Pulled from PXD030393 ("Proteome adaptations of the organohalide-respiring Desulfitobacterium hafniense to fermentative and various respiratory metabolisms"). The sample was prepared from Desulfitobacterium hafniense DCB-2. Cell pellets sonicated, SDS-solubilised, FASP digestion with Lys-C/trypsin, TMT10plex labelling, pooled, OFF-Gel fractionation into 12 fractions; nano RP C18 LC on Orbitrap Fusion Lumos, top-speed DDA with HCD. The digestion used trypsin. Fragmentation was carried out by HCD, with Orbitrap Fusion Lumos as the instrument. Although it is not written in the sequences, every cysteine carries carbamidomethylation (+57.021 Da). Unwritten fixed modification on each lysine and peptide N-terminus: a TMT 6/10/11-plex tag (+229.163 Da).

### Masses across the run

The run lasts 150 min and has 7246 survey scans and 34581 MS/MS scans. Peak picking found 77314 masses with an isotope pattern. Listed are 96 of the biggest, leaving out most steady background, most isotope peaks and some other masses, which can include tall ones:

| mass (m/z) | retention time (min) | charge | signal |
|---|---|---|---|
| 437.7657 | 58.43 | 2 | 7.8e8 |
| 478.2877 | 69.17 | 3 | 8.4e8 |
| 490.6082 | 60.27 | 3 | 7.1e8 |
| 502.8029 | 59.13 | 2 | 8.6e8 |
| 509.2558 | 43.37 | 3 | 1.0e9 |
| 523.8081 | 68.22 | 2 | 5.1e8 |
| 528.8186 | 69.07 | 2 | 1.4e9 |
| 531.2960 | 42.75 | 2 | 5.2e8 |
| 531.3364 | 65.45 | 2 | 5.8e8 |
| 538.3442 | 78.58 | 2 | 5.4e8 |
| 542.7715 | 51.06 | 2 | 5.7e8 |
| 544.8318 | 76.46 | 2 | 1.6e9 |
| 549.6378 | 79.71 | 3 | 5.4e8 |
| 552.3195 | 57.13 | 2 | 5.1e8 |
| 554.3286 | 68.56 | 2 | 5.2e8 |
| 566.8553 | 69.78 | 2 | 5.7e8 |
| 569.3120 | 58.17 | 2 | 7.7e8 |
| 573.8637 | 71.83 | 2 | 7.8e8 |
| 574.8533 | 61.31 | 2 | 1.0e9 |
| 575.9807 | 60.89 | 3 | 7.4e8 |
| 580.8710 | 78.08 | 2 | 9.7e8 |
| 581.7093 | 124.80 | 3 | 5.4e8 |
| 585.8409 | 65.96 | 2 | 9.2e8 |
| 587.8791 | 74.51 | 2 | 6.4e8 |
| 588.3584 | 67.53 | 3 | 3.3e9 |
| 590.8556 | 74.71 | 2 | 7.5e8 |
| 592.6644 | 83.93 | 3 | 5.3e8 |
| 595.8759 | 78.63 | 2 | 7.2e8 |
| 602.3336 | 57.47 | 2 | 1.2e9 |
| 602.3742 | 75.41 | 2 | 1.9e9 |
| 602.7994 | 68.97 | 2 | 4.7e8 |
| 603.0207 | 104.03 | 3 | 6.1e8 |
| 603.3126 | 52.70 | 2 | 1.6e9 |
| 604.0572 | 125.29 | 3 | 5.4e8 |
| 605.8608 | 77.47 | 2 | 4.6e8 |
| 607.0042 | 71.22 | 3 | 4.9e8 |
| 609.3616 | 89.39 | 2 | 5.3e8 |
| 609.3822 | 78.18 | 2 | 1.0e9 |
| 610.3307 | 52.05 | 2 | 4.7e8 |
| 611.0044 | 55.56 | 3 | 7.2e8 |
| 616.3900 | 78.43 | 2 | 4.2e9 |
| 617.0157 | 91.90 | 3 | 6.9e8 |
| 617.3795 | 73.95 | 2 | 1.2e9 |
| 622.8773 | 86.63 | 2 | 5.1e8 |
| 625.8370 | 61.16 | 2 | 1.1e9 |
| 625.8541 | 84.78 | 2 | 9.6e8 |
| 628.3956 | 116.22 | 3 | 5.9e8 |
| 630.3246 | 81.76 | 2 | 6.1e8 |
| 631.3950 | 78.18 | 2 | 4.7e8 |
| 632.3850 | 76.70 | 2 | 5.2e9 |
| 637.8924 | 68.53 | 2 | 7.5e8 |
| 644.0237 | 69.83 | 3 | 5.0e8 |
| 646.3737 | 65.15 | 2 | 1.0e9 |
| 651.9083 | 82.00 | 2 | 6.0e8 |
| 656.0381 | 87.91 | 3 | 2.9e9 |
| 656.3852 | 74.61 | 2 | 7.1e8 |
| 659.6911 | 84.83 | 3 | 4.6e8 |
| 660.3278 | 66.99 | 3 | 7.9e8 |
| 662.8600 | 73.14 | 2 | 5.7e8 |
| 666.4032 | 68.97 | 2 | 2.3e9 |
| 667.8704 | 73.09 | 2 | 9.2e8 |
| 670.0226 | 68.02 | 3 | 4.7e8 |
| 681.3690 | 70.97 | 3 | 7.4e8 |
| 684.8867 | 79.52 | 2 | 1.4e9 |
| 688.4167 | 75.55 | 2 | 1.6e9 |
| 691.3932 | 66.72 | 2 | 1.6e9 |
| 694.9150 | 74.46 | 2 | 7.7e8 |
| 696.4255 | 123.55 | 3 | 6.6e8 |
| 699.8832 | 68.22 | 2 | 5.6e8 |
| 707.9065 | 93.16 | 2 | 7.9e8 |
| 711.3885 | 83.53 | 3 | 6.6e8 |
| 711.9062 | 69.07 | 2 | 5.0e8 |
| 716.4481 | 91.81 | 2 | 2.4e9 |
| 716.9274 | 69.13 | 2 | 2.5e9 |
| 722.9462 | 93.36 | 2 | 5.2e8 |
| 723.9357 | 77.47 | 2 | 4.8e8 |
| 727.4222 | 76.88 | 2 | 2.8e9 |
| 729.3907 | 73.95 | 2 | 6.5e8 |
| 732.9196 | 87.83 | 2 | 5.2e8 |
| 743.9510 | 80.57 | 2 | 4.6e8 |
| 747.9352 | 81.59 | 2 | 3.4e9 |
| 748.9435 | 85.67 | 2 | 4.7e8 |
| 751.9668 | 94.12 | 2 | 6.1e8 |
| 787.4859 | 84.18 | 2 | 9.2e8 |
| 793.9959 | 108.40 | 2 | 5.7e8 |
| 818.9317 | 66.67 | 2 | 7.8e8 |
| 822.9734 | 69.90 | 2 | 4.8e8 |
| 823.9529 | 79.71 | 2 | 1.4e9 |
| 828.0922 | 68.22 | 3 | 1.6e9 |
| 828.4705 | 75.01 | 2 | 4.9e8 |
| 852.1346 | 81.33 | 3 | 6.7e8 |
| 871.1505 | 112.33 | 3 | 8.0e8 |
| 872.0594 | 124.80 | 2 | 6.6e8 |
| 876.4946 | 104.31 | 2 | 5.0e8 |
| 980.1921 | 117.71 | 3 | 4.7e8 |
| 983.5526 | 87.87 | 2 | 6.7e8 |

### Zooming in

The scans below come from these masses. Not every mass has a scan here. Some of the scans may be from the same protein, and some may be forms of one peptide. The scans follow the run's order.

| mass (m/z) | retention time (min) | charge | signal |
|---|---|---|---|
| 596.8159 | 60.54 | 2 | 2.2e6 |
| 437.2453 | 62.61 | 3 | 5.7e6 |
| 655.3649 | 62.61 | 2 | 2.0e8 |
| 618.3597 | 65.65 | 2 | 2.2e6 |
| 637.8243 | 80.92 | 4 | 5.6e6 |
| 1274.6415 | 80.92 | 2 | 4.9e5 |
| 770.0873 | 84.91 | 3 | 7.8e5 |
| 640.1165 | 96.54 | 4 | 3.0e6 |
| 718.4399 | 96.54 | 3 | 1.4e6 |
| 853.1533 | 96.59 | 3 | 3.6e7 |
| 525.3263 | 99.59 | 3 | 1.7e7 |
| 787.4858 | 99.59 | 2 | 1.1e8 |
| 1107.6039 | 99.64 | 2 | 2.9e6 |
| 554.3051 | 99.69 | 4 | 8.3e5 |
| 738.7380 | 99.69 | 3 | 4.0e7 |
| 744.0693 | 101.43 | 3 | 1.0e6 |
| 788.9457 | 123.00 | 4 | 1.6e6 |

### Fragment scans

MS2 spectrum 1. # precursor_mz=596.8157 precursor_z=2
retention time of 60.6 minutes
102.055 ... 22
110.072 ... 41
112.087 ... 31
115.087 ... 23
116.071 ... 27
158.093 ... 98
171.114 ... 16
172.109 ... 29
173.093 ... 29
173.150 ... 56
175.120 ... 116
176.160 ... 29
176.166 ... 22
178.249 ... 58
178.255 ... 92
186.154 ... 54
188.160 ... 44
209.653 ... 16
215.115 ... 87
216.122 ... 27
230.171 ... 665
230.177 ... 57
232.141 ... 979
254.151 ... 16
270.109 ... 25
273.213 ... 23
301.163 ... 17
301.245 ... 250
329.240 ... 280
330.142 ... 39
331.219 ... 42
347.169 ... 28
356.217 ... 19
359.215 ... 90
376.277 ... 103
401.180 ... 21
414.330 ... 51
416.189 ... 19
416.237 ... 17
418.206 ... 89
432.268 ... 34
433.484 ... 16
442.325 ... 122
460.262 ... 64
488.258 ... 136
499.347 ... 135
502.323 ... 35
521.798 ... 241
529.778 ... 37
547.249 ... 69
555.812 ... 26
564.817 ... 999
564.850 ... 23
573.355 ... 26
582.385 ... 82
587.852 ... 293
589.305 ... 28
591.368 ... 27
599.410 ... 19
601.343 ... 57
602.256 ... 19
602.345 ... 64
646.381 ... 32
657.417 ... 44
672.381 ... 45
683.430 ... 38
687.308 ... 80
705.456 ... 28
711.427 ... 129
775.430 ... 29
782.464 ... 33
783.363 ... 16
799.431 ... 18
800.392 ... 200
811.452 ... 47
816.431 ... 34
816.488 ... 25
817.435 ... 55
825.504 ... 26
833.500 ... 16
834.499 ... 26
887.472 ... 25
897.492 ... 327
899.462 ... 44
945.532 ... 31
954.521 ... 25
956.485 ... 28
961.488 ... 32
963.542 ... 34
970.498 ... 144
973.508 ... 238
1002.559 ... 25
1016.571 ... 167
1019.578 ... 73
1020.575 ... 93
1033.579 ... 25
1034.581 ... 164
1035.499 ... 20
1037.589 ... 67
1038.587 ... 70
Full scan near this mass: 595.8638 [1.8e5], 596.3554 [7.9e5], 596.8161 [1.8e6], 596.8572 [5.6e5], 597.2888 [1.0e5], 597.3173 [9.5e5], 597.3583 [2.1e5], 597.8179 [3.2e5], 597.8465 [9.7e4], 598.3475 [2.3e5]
What each peak is:
imm(E)	102.055
imm(R-NH3)	112.087
y1-NH3	158.093
y1	175.120
y2-NH3	215.115
whole tag	230.171
y2	232.141
a1	301.245
b1	329.240
y3-NH3	330.142
y3	347.169
y4-NH3	401.180
a2	414.330
y4	418.206
b2	442.325
b3	499.347
y5	547.249
precursor-CH4SO²⁺	564.817
b4-CH4SO	582.385
b4	646.381
y7-CH4SO	687.308
b5-CH4SO	711.427
b5	775.430
b6-CH4SO	782.464
y8-CH4SO	800.392
b7-CH4SO	897.492
b7	961.488
Top candidate: VLGM[Oxidation]EADGR
Chance of being right: 99%

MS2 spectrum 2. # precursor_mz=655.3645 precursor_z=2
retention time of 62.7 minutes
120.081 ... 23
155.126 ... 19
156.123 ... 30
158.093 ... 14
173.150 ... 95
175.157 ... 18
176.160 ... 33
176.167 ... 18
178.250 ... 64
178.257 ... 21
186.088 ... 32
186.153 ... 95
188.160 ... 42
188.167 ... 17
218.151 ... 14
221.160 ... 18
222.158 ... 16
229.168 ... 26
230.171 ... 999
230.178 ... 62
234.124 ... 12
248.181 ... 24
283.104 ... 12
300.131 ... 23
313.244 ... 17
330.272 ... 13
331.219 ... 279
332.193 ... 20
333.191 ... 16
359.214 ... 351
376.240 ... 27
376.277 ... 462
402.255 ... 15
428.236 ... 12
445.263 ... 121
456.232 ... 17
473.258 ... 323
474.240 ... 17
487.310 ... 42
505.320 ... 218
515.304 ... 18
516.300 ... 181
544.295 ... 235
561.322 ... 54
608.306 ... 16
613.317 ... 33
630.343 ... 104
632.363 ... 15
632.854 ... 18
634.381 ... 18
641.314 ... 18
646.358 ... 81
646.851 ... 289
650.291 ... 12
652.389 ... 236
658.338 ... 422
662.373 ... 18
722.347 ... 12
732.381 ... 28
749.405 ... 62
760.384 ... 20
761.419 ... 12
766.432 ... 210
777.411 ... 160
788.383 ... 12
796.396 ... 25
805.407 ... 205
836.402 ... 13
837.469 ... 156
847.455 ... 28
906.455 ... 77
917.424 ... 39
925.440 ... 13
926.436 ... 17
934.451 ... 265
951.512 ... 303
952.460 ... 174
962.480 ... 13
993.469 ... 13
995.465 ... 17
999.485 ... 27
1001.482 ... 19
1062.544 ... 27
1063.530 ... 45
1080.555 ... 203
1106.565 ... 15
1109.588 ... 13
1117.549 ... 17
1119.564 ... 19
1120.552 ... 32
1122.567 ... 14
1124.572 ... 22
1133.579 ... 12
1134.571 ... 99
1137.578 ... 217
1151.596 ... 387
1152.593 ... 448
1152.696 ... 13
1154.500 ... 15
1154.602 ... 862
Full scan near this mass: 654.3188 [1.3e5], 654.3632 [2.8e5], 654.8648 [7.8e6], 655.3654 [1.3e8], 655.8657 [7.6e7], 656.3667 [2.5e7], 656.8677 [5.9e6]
What each peak is:
imm(F)	120.081
internal NA-CO	158.093
internal NA	186.088
whole tag	230.171
internal NAN	300.131
a1	331.219
b1	359.214
y1	376.277
a2	445.263
b2-NH3	456.232
b2	473.258
y2-H2O	487.310
y2	505.320
a3	516.300
b3	544.295
a4	630.343
y3-H2O	634.381
b4-NH3	641.314
precursor-H2O²⁺	646.358
precursor-NH3²⁺	646.851
y3	652.389
b4	658.338
y4-NH3	749.405
y4	766.432
a5	777.411
b5-NH3	788.383
b5	805.407
y5	837.469
a6	906.455
b6-NH3	917.424
b6	934.451
y6	951.512
Top candidate: ENANFEK
Chance of being right: 99%

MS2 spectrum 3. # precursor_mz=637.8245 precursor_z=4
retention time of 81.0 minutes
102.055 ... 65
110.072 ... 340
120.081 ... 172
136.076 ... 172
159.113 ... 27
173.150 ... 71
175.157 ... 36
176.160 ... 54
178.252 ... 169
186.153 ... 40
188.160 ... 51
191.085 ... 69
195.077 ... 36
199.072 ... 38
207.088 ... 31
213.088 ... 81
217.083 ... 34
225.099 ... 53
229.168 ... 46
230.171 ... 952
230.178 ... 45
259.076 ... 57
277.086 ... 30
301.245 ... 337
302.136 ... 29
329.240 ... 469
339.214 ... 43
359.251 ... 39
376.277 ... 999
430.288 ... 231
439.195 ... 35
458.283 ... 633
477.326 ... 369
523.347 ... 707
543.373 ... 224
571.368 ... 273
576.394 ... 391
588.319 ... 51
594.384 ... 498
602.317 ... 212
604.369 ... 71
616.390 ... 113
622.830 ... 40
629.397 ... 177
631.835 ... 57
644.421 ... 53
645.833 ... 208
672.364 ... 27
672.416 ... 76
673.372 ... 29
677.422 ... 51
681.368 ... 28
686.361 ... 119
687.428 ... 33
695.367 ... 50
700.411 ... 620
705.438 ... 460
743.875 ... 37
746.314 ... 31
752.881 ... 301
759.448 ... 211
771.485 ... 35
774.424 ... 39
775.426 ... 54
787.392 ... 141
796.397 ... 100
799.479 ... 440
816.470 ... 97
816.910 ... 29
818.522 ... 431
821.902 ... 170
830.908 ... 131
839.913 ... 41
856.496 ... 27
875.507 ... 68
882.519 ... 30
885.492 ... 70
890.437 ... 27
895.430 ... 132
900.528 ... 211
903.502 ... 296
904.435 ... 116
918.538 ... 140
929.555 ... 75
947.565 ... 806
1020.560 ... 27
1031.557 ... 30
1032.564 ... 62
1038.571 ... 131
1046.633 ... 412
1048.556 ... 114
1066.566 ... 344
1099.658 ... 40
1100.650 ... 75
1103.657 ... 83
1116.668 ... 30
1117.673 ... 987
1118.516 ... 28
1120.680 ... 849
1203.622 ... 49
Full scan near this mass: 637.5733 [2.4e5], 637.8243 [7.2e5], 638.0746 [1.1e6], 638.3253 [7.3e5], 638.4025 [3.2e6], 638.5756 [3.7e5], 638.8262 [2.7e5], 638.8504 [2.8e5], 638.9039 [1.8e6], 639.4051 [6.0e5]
What each peak is:
imm(E)	102.055
imm(H)	110.072
imm(F)	120.081
imm(Y)	136.076
whole tag	230.171
a1	301.245
internal SVD	302.136
b1	329.240
y1-NH3	359.251
y1	376.277
b2	430.288
internal HSVD	439.195
y2	523.347
b3	543.373
y3	594.384
b9²⁺	602.317
b4	644.421
b10²⁺	645.833
y4-CH4SO	677.422
b11-H2O²⁺	686.361
b11²⁺	695.367
b12-H2O²⁺	743.875
b12²⁺	752.881
b5	759.448
b13-H2O²⁺	787.392
b13²⁺	796.397
b6	816.470
b14-H2O²⁺	830.908
b14²⁺	839.913
a7	875.507
b7-H2O	885.492
b7	903.502
b15²⁺	904.435
a8	1038.571
b8-H2O	1048.556
b8	1066.566
b9	1203.622
Top candidate: VTLTDGSYHSVDSSEM[Oxidation]AFK
Chance of being right: 99%

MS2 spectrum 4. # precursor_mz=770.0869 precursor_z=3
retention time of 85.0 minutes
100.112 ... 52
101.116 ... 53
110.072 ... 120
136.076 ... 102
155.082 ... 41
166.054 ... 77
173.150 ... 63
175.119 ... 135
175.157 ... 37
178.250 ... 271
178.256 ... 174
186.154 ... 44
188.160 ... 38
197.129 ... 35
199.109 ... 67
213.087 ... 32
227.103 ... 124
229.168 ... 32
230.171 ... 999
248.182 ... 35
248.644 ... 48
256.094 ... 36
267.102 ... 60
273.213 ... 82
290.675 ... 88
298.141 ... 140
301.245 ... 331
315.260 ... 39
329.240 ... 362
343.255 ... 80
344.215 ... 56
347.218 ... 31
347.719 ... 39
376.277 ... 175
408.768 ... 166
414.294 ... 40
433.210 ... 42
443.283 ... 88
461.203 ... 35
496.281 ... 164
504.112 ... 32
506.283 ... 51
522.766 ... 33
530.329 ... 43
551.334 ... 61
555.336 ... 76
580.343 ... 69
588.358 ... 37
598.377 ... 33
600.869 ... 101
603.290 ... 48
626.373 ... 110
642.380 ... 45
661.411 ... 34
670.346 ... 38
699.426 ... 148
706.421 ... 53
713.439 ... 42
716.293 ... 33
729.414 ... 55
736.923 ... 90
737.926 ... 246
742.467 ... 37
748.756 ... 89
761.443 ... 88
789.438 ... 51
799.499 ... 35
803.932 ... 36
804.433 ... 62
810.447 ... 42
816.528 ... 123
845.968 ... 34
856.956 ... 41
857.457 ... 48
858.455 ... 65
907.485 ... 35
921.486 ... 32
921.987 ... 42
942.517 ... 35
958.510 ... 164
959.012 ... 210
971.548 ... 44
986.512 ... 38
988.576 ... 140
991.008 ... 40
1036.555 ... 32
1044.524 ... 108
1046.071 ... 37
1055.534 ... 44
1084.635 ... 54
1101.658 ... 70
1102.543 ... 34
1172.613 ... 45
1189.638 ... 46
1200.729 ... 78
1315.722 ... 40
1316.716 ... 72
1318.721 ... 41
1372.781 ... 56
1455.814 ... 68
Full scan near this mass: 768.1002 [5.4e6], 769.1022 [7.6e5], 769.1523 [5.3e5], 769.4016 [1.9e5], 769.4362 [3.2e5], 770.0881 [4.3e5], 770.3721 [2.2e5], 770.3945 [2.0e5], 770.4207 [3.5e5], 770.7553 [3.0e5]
What each peak is:
imm(Y)	136.076
y1	175.119
whole tag	230.171
internal PEA	298.141
a1	301.245
b1	329.240
y5²⁺	408.768
internal PEAY	461.203
y8²⁺	551.334
b3	555.336
a4	598.377
y9²⁺	600.869
b4	626.373
precursor-CH4SO³⁺	748.756
a5	761.443
b5	789.438
y5-NH3	799.499
y5	816.528
y7-NH3	971.548
y7	988.576
b8-CH4SO	1044.524
y8-NH3	1084.635
y8	1101.658
y9	1200.729
y11	1372.781
y12-CH4SO	1455.814
Top candidate: VPEAYM[Oxidation]GDVIGDINGKR
Chance of being right: 99%

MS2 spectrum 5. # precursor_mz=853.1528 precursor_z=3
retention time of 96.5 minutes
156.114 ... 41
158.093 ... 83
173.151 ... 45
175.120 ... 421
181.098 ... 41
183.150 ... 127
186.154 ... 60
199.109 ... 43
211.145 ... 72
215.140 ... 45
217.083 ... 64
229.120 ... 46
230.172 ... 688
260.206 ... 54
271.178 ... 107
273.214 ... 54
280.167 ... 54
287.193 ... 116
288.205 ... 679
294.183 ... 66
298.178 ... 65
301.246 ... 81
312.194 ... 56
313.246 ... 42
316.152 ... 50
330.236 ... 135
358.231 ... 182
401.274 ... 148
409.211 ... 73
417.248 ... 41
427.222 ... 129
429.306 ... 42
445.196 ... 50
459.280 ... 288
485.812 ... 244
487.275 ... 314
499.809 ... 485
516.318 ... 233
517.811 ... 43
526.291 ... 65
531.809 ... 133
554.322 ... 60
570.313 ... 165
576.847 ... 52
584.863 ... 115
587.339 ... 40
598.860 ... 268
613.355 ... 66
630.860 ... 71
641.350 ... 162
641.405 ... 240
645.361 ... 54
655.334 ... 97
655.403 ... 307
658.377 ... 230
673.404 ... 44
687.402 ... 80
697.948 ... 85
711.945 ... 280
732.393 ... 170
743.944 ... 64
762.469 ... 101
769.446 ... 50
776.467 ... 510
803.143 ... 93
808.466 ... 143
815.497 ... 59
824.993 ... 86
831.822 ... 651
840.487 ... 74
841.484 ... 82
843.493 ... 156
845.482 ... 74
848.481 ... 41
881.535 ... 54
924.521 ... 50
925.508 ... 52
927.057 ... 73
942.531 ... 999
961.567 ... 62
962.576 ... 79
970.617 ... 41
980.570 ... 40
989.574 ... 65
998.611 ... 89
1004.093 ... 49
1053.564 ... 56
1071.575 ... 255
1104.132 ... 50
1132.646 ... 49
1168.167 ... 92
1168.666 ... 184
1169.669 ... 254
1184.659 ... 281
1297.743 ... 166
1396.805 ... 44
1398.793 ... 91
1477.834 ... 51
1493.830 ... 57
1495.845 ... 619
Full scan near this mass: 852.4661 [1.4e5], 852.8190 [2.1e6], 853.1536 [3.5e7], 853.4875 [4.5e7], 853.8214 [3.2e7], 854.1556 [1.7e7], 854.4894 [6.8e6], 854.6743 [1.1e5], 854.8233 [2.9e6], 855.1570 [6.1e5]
What each peak is:
y1-NH3	158.093
y1	175.120
internal PT-H2O	181.098
internal PI-CO	183.150
internal PT	199.109
internal PI	211.145
internal TL	215.140
internal SE	217.083
internal EV	229.120
whole tag	230.172
y2-NH3	271.178
internal PIS-H2O	280.167
b1	287.193
y2	288.205
internal PTL-H2O	294.183
internal PIS	298.178
internal PTL	312.194
internal SEV	316.152
a2	330.236
b2	358.231
y3	417.248
internal EPIS	427.222
internal AK	429.306
internal SEVE	445.196
a3	459.280
b3	487.275
y4	516.318
internal PISEV	526.291
b6²⁺	531.809
internal PTLLE	554.322
b4-CH4SO	570.313
b8²⁺	630.860
b5-CH4SO	641.350
y5	645.361
internal PISEVE	655.334
b9²⁺	687.402
y6	732.393
b10²⁺	743.944
b11²⁺	808.466
precursor-CH4SO³⁺	831.822
y7	845.482
b12-NH3²⁺	848.481
y8-H2O	924.521
y8-NH3	925.508
y14²⁺	927.057
y8	942.531
y15²⁺	962.576
b6-CH4SO	998.611
y9-H2O	1053.564
y9	1071.575
y10	1184.659
y11	1297.743
y12	1398.793
y13-H2O	1477.834
y13	1495.845
Top candidate: GAEM[Oxidation]AKPTLLEPISEVEIR
Chance of being right: 99%

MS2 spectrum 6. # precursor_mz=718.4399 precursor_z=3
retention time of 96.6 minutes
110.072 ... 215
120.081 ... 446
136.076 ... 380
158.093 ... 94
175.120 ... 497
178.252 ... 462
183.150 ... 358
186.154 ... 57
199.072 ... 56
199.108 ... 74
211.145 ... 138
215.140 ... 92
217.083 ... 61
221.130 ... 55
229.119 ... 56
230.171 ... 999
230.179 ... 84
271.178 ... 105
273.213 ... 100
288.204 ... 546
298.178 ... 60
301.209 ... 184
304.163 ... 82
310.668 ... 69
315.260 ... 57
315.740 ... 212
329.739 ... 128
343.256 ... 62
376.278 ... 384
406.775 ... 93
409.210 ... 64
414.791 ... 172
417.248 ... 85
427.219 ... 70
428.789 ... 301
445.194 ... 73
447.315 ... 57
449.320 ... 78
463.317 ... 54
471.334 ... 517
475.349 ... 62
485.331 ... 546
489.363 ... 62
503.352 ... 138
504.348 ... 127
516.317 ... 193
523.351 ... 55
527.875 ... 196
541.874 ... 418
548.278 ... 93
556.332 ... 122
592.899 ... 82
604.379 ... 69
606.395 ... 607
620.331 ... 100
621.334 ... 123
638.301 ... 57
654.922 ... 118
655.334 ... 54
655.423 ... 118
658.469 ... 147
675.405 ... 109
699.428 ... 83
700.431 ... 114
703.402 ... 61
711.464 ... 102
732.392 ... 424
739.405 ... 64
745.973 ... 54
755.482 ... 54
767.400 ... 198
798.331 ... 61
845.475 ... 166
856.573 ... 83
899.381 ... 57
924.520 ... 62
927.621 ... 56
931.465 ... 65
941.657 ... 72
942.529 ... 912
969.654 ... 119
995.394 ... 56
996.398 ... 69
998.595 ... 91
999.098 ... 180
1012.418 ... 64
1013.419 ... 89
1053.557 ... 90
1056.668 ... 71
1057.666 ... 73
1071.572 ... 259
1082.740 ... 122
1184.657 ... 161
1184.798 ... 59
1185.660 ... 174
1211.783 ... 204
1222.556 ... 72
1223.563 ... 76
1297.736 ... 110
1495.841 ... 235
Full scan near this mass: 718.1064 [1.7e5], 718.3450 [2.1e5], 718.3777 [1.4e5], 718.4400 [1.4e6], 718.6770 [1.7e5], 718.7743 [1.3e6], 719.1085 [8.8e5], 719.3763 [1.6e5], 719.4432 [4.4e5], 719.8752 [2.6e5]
Against scan 5, this peptide measures about 404.14 Da lighter. Recurring here: that scan's y4, y6, y7, y8, y9, y10, y11 and y13. Shifted by that mass, divided by the ion's charge: scan 5's b6²⁺ to 329.739 (b2²⁺ here), b8²⁺ to 428.789 (b4²⁺ here), b9²⁺ to 485.331 (b5²⁺ here), b10²⁺ to 541.874 (b6²⁺ here), b11²⁺ to 606.395 (b7²⁺ here).
What each peak is:
y1-NH3	158.093
y1	175.120
internal PI-CO	183.150
internal SE-H2O	199.072
internal PT	199.108
internal PI	211.145
internal TL	215.140
internal SE	217.083
internal EV	229.119
whole tag	230.171
y2-NH3	271.178
a1	273.213
y2	288.204
internal PIS	298.178
b1	301.209
b2²⁺	329.739
y3	417.248
internal EPIS	427.219
b4²⁺	428.789
internal SEVE	445.194
b5²⁺	485.331
y4	516.317
b6²⁺	541.874
b7²⁺	606.395
b8²⁺	654.922
internal PISEVE	655.334
b8²⁺ iso1	655.423
b2	658.469
b9²⁺	711.464
y6	732.392
b10-H2O²⁺	745.973
y7	845.475
b4	856.573
y8-H2O	924.520
a5	941.657
y8	942.529
b5	969.654
y9-H2O	1053.557
y9	1071.572
b6	1082.740
y10	1184.657
y10 iso1	1185.660
b7	1211.783
y11	1297.736
y13	1495.841
Top candidate: AKPTLLEPISEVEIR
Chance of being right: 99%

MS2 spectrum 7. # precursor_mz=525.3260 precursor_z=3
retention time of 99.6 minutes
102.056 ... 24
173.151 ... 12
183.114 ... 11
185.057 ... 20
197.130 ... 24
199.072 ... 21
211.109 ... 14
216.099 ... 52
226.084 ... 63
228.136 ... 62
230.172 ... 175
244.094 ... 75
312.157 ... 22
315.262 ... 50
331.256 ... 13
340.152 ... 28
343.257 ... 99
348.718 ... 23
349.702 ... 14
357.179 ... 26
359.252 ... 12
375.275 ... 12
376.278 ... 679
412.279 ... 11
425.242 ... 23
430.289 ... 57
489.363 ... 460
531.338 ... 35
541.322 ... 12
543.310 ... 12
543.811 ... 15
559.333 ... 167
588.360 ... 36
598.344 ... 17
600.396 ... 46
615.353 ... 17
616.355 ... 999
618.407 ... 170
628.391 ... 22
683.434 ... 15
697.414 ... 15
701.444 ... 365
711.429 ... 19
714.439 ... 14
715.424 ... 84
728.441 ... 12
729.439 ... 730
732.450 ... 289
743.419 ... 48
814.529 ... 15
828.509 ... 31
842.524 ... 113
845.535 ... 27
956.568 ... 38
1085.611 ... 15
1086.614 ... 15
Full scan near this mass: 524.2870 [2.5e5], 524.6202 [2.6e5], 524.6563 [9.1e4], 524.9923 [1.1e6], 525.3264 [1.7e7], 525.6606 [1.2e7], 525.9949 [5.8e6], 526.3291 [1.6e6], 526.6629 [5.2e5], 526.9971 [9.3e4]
What each peak is:
imm(E)	102.056
internal NE-CO	216.099
internal NE-H2O	226.084
internal IN	228.136
whole tag	230.172
internal NE	244.094
a1	315.262
b1	343.257
internal INE	357.179
y1-NH3	359.252
y1	376.278
b2-H2O	412.279
b2	430.289
y2	489.363
a3	531.338
b3-H2O	541.322
b3	559.333
a4	588.360
b4-H2O	598.344
y3-H2O	600.396
b4	616.355
y3	618.407
a5	701.444
b5-H2O	711.429
y4-H2O	714.439
y4-NH3	715.424
b5	729.439
y4	732.450
a6	814.529
y5-NH3	828.509
b6	842.524
y5	845.535
b7	956.568
b8	1085.611
b8 iso1	1086.614
Top candidate: ISEGIINELK
Chance of being right: 99%

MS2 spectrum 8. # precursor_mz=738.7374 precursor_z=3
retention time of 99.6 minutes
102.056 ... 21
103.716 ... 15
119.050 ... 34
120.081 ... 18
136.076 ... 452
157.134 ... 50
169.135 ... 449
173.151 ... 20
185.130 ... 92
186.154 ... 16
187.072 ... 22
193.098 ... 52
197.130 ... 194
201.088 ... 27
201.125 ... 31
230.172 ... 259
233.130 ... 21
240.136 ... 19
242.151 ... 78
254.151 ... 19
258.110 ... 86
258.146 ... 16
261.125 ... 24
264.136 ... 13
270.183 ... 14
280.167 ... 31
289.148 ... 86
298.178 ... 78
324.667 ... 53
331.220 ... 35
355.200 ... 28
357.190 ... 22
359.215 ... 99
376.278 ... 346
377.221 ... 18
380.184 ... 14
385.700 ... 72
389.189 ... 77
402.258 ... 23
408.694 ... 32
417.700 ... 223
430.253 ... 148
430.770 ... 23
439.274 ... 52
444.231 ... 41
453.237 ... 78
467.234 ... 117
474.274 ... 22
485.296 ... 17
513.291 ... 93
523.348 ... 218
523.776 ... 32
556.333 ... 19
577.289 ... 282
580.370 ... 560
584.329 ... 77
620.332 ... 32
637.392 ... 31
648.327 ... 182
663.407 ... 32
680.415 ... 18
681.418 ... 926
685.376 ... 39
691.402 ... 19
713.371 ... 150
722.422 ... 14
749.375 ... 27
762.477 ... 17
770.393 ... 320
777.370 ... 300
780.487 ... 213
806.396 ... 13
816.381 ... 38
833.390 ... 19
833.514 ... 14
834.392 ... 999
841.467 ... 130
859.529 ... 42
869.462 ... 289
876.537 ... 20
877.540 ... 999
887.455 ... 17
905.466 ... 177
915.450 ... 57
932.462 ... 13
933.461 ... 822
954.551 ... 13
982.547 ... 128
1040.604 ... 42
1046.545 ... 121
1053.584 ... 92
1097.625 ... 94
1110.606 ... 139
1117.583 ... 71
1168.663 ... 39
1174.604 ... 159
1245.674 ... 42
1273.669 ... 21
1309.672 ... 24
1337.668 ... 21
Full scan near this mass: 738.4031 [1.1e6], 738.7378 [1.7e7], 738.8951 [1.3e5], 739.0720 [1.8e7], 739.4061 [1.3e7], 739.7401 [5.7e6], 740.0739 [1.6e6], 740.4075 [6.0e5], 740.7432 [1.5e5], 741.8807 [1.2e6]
What each peak is:
imm(E)	102.056
imm(F)	120.081
imm(Y)	136.076
internal LA-CO	157.134
internal PV-CO	169.135
internal LA	185.130
internal EG	187.072
internal PV	197.130
internal AE	201.088
internal VT	201.125
whole tag	230.172
internal YP-CO	233.130
internal VTG-H2O	240.136
internal LAG	242.151
internal AEG	258.110
internal VTG	258.146
internal YP	261.125
internal GVL	270.183
internal PVT-H2O	280.167
internal PVT	298.178
a1	331.220
internal PVTG	355.200
b1	359.215
y1	376.278
a2	402.258
b2	430.253
y6²⁺	439.274
b3-CH4SO	513.291
y2	523.348
b3	577.289
y3	580.370
b4-CH4SO	584.329
a4	620.332
b4	648.327
y4-H2O	663.407
y4	681.418
b5-CH4SO	713.371
a5	749.375
y5-H2O	762.477
b6-CH4SO	770.393
b5	777.370
y5	780.487
a6	806.396
b6-H2O	816.381
b6	834.392
y6-H2O	859.529
b7-CH4SO	869.462
y6	877.540
a7	905.466
b7-H2O	915.450
b7	933.461
b8-CH4SO	982.547
y7	1040.604
b8	1046.545
b9-CH4SO	1053.584
y8	1097.625
b10-CH4SO	1110.606
b9	1117.583
y9	1168.663
b10	1174.604
b11-CH4SO	1273.669
a11	1309.672
b11	1337.668
Top candidate: EAM[Oxidation]AEGVLAGYPVTGFK
Chance of being right: 99%

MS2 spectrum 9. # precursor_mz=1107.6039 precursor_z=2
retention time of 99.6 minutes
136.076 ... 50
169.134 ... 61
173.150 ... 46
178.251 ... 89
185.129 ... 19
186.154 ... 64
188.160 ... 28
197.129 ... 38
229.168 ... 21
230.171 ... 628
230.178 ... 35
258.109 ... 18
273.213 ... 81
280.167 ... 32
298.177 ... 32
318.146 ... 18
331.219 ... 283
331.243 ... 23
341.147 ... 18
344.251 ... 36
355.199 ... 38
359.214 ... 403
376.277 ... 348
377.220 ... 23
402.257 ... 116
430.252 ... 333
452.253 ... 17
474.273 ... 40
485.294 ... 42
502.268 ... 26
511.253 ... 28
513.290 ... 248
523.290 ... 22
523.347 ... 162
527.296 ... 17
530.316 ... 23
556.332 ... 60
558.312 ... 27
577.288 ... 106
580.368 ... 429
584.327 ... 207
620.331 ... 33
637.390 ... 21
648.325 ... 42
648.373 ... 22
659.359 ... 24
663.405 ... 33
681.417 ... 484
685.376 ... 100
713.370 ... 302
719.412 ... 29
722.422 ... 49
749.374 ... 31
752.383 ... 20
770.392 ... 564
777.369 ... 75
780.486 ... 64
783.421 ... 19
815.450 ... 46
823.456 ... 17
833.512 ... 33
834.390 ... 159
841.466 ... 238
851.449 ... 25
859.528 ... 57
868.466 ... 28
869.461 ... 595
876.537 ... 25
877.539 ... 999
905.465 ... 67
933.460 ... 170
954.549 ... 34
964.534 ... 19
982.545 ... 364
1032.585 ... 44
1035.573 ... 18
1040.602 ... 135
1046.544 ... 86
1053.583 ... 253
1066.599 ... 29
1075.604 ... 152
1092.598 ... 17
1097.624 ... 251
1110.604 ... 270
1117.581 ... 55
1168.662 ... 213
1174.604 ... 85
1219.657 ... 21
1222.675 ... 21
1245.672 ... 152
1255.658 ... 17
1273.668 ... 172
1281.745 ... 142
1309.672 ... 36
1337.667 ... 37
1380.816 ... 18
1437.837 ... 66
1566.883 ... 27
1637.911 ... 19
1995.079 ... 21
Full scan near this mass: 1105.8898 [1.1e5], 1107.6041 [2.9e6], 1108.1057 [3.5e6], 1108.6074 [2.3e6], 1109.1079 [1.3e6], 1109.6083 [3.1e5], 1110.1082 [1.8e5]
Same neutral mass as scan 8, in a different charge state and at about the same time. Shared peaks include that scan's y2, y3, y4, y5, y6, y7, y8 and y9.
What each peak is:
imm(Y)	136.076
internal PV-CO	169.134
internal LA	185.129
internal PV	197.129
whole tag	230.171
internal AEG	258.109
internal PVT-H2O	280.167
internal PVT	298.177
internal GYP	318.146
a1	331.219
internal PVTG	355.199
b1	359.214
y1	376.277
a2	402.257
b2	430.252
internal PVTGF	502.268
b3-CH4SO	513.290
y2	523.347
b3	577.288
y3	580.368
b4-CH4SO	584.327
a4	620.331
b4	648.325
y4-H2O	663.405
y4	681.417
b5-CH4SO	713.370
a5	749.374
b6-CH4SO	770.392
b5	777.369
y5	780.486
b6	834.390
y6-H2O	859.528
b7-CH4SO	869.461
y6	877.539
a7	905.465
b7	933.460
b8-CH4SO	982.545
y7	1040.602
b8	1046.544
b9-CH4SO	1053.583
precursor-CH4SO²⁺	1075.604
y8	1097.624
b10-CH4SO	1110.604
b9	1117.581
y9	1168.662
b10	1174.604
b11-CH4SO	1273.668
y10	1281.745
a11	1309.672
b11	1337.667
y11	1380.816
y12	1437.837
y13	1566.883
y14	1637.911
Top candidate: EAM[Oxidation]AEGVLAGYPVTGFK
Chance of being right: 99%

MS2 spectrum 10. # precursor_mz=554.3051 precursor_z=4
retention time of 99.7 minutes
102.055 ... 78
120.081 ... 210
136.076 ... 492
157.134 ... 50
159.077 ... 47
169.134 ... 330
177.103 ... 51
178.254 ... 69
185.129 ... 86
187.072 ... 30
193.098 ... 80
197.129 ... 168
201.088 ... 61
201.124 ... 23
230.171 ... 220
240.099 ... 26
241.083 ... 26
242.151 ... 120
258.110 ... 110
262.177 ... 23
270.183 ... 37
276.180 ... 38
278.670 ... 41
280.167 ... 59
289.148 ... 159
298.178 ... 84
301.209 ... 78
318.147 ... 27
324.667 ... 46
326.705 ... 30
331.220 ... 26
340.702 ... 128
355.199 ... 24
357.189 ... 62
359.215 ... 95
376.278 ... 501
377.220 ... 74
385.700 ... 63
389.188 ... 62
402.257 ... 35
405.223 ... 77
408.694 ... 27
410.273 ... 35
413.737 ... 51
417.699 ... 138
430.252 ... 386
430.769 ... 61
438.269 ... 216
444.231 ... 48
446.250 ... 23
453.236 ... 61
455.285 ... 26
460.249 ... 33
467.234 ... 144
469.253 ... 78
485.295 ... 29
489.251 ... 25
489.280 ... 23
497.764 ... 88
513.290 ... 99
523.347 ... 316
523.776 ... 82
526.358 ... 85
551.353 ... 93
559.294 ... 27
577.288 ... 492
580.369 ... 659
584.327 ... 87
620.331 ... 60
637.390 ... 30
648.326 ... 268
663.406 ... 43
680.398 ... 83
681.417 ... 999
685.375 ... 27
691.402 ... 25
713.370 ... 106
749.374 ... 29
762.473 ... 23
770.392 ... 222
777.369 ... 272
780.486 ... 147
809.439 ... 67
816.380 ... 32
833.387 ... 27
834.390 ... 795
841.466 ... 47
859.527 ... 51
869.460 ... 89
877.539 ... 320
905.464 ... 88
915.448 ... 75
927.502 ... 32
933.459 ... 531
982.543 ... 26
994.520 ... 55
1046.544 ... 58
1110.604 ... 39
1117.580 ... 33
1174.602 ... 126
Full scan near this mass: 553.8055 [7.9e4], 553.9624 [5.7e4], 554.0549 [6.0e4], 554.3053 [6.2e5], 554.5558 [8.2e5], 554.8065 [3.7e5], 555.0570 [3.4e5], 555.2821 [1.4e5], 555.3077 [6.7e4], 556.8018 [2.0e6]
The same neutral mass as scan 8, in a different charge state and at about the same time. Recurring here: that scan's b9, b10, y1, y2, y3, y4, y5 and y6.
What each peak is:
imm(E)	102.055
imm(F)	120.081
imm(Y)	136.076
internal LA-CO	157.134
internal TG	159.077
internal PV-CO	169.134
internal LA	185.129
internal EG	187.072
internal PV	197.129
internal AE	201.088
internal VT	201.124
whole tag	230.171
internal AEG-H2O	240.099
internal LAG	242.151
internal AEG	258.110
y2²⁺	262.177
internal GVL	270.183
internal PVT-H2O	280.167
internal PVT	298.178
internal GYP	318.147
a1	331.220
internal PVTG	355.199
b1	359.215
y1	376.278
a2	402.257
b2	430.252
b3-CH4SO	513.290
y2	523.347
b3	577.288
y3	580.369
b4-CH4SO	584.327
a4	620.331
b4	648.326
y4-H2O	663.406
y4	681.417
b5-CH4SO	713.370
a5	749.374
y5-H2O	762.473
b6-CH4SO	770.392
b5	777.369
y5	780.486
b6-H2O	816.380
b6	834.390
y6-H2O	859.527
b7-CH4SO	869.460
y6	877.539
a7	905.464
b7-H2O	915.448
b7	933.459
b8-CH4SO	982.543
b8	1046.544
b10-CH4SO	1110.604
b9	1117.580
b10	1174.602
Top candidate: EAM[Oxidation]AEGVLAGYPVTGFK
Chance of being right: 99%

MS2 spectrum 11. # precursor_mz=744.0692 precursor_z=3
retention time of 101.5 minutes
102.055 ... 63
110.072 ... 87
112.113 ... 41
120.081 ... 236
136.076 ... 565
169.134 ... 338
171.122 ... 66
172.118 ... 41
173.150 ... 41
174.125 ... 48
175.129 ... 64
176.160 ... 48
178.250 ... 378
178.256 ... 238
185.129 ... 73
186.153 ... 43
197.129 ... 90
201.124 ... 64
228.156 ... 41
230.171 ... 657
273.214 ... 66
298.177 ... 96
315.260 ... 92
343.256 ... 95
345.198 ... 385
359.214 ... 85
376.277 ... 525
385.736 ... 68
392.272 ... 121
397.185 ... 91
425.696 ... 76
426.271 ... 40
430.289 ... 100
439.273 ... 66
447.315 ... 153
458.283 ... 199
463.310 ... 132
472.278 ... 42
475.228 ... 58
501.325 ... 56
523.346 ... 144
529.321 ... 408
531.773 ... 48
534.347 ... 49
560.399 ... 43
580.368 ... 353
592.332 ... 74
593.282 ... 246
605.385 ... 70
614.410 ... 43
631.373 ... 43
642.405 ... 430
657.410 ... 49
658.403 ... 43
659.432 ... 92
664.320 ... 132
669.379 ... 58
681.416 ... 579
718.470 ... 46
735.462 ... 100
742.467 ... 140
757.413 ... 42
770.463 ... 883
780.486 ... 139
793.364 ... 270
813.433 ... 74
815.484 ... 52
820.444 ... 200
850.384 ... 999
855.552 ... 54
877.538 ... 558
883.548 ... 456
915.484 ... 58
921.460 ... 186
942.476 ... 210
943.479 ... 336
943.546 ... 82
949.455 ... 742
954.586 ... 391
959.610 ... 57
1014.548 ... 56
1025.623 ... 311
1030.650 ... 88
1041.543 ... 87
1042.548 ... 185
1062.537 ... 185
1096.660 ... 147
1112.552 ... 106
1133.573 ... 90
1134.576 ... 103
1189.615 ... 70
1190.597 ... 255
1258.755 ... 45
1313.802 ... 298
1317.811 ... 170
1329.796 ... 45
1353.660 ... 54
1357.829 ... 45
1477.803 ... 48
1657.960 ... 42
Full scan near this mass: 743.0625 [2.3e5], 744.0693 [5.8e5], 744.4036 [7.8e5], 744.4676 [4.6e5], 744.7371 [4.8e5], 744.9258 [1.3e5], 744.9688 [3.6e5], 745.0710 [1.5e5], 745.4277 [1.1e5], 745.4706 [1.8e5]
Relative to scan 9, the neutral mass is about 15.99 Da heavier. Shared peaks include scan 9's b1, y1, y2, y3, y4, y5 and y6. Shifted by that mass: that scan's b3 to 593.282, b4 to 664.320, b5 to 793.364, b6 to 850.384, b7 to 949.455.
What each peak is:
imm(E)	102.055
imm(F)	120.081
imm(Y)	136.076
whole tag	230.171
internal PVT	298.177
b1	359.214
y1	376.277
y6²⁺	439.273
y2	523.346
y3	580.368
b3	593.282
b4	664.320
y4	681.416
y5	780.486
b5	793.364
b6	850.384
y6	877.538
a7	921.460
b7	949.455
b8	1062.537
b9	1133.573
b9 iso1	1134.576
b10	1190.597
b11	1353.660
Top candidate: EAM[Dioxidation]AEGVLAGYPVTGFK
Chance of being right: 90%

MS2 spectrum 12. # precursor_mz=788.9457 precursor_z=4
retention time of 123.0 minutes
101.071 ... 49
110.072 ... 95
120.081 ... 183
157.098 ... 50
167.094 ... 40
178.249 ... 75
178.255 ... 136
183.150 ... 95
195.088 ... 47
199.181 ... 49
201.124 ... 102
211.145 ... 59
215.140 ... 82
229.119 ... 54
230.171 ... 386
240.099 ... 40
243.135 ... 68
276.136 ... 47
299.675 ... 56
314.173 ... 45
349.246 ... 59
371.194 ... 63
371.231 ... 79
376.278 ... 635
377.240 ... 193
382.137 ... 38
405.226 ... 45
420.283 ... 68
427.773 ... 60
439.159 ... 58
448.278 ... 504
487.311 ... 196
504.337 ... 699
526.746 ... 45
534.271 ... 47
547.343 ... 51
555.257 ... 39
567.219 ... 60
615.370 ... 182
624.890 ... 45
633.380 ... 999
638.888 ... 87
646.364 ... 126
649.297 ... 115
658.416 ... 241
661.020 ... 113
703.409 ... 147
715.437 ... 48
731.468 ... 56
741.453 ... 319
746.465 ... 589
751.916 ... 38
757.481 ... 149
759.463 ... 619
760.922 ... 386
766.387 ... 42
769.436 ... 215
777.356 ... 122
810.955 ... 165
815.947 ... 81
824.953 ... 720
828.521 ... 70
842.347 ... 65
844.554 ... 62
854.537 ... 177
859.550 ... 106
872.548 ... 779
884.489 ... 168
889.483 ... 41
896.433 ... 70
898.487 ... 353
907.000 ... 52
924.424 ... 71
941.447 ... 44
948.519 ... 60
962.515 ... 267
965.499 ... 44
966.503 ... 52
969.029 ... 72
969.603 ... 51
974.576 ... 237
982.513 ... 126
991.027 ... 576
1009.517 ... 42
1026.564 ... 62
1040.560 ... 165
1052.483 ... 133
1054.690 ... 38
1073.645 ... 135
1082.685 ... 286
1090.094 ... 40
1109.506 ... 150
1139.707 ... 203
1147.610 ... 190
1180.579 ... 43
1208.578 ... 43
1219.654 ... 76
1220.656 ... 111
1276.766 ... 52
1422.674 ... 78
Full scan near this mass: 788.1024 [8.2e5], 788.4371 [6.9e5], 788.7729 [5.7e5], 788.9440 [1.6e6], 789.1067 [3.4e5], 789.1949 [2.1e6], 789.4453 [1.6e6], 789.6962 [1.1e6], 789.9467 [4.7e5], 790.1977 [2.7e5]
What each peak is:
imm(Q)	101.071
imm(H)	110.072
imm(F)	120.081
internal GV	157.098
internal GH-CO	167.094
internal PL-CO	183.150
internal GH	195.088
internal DI-CO	201.124
internal PL	211.145
internal LT	215.140
internal DI	229.119
whole tag	230.171
internal IE	243.135
internal QF	276.136
internal VVD	314.173
a1	349.246
internal IEQ	371.194
y1	376.278
b1	377.240
internal HED	382.137
internal PIGH	405.226
a2	420.283
internal GHED	439.159
b2	448.278
y2-NH3	487.311
y2	504.337
internal PIGHE	534.271
y9²⁺	615.370
y3	633.380
b10²⁺	638.888
internal PIGHED	649.297
b4	658.416
b11²⁺	703.409
a5	731.468
b5-H2O	741.453
y4	746.465
b12-H2O²⁺	751.916
b5	759.463
b12²⁺	760.922
b13-H2O²⁺	815.947
b13²⁺	824.953
a6	844.554
b6-H2O	854.537
y5	859.550
b6	872.548
b14-H2O²⁺	889.483
b14²⁺	898.487
b15²⁺	962.515
b7	969.603
y6	974.576
b16-NH3²⁺	982.513
b16²⁺	991.027
b17²⁺	1040.560
a8	1054.690
y7	1073.645
b8	1082.685
b18²⁺	1090.094
b9	1139.707
b19²⁺	1147.610
b10	1276.766
Top candidate: FAPLTLPIGHEDQFQGVVDIIEQK
Chance of being right: 99%

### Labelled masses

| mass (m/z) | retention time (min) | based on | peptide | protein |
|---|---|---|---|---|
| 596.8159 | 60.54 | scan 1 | VLGM[Oxidation]EADGR | Elongation factor G (B8FYS2) |
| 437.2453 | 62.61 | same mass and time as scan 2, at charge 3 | ENANFEK | Elongation factor G (B8FYS2) |
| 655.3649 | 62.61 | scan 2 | ENANFEK | Elongation factor G (B8FYS2) |
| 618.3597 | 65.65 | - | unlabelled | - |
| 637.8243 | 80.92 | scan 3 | VTLTDGSYHSVDSSEM[Oxidation]AFK | Elongation factor G (B8FYS2) |
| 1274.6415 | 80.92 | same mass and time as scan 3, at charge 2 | VTLTDGSYHSVDSSEM[Oxidation]AFK | Elongation factor G (B8FYS2) |
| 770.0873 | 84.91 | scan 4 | VPEAYM[Oxidation]GDVIGDINGKR | Elongation factor G (B8FYS2) |
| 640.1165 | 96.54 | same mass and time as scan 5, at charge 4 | GAEM[Oxidation]AKPTLLEPISEVEIR | Elongation factor G (B8FYS2) |
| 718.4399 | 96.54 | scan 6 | AKPTLLEPISEVEIR | Elongation factor G (B8FYS2) |
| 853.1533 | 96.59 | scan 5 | GAEM[Oxidation]AKPTLLEPISEVEIR | Elongation factor G (B8FYS2) |
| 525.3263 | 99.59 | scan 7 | ISEGIINELK | Elongation factor G (B8FYS2) |
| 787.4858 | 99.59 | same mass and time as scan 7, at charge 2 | ISEGIINELK | Elongation factor G (B8FYS2) |
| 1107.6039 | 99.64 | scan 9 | EAM[Oxidation]AEGVLAGYPVTGFK | Elongation factor G (B8FYS2) |
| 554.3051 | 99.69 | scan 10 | EAM[Oxidation]AEGVLAGYPVTGFK | Elongation factor G (B8FYS2) |
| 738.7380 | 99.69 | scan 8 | EAM[Oxidation]AEGVLAGYPVTGFK | Elongation factor G (B8FYS2) |
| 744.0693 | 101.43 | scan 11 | EAM[Dioxidation]AEGVLAGYPVTGFK | Elongation factor G (B8FYS2) |
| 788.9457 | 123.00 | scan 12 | FAPLTLPIGHEDQFQGVVDIIEQK | Elongation factor G (B8FYS2) |

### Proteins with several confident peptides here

- Scans 1, 2, 3, 4, 5, 6, 7, 8, 9, 10, 11 and 12: 9 peptides of Elongation factor G (Dhaf_2972, B8FYS2). These scans cover residues 139-145, 159-182, 524-559, 569-604, 607-615 and 659-668 of its 673 residues.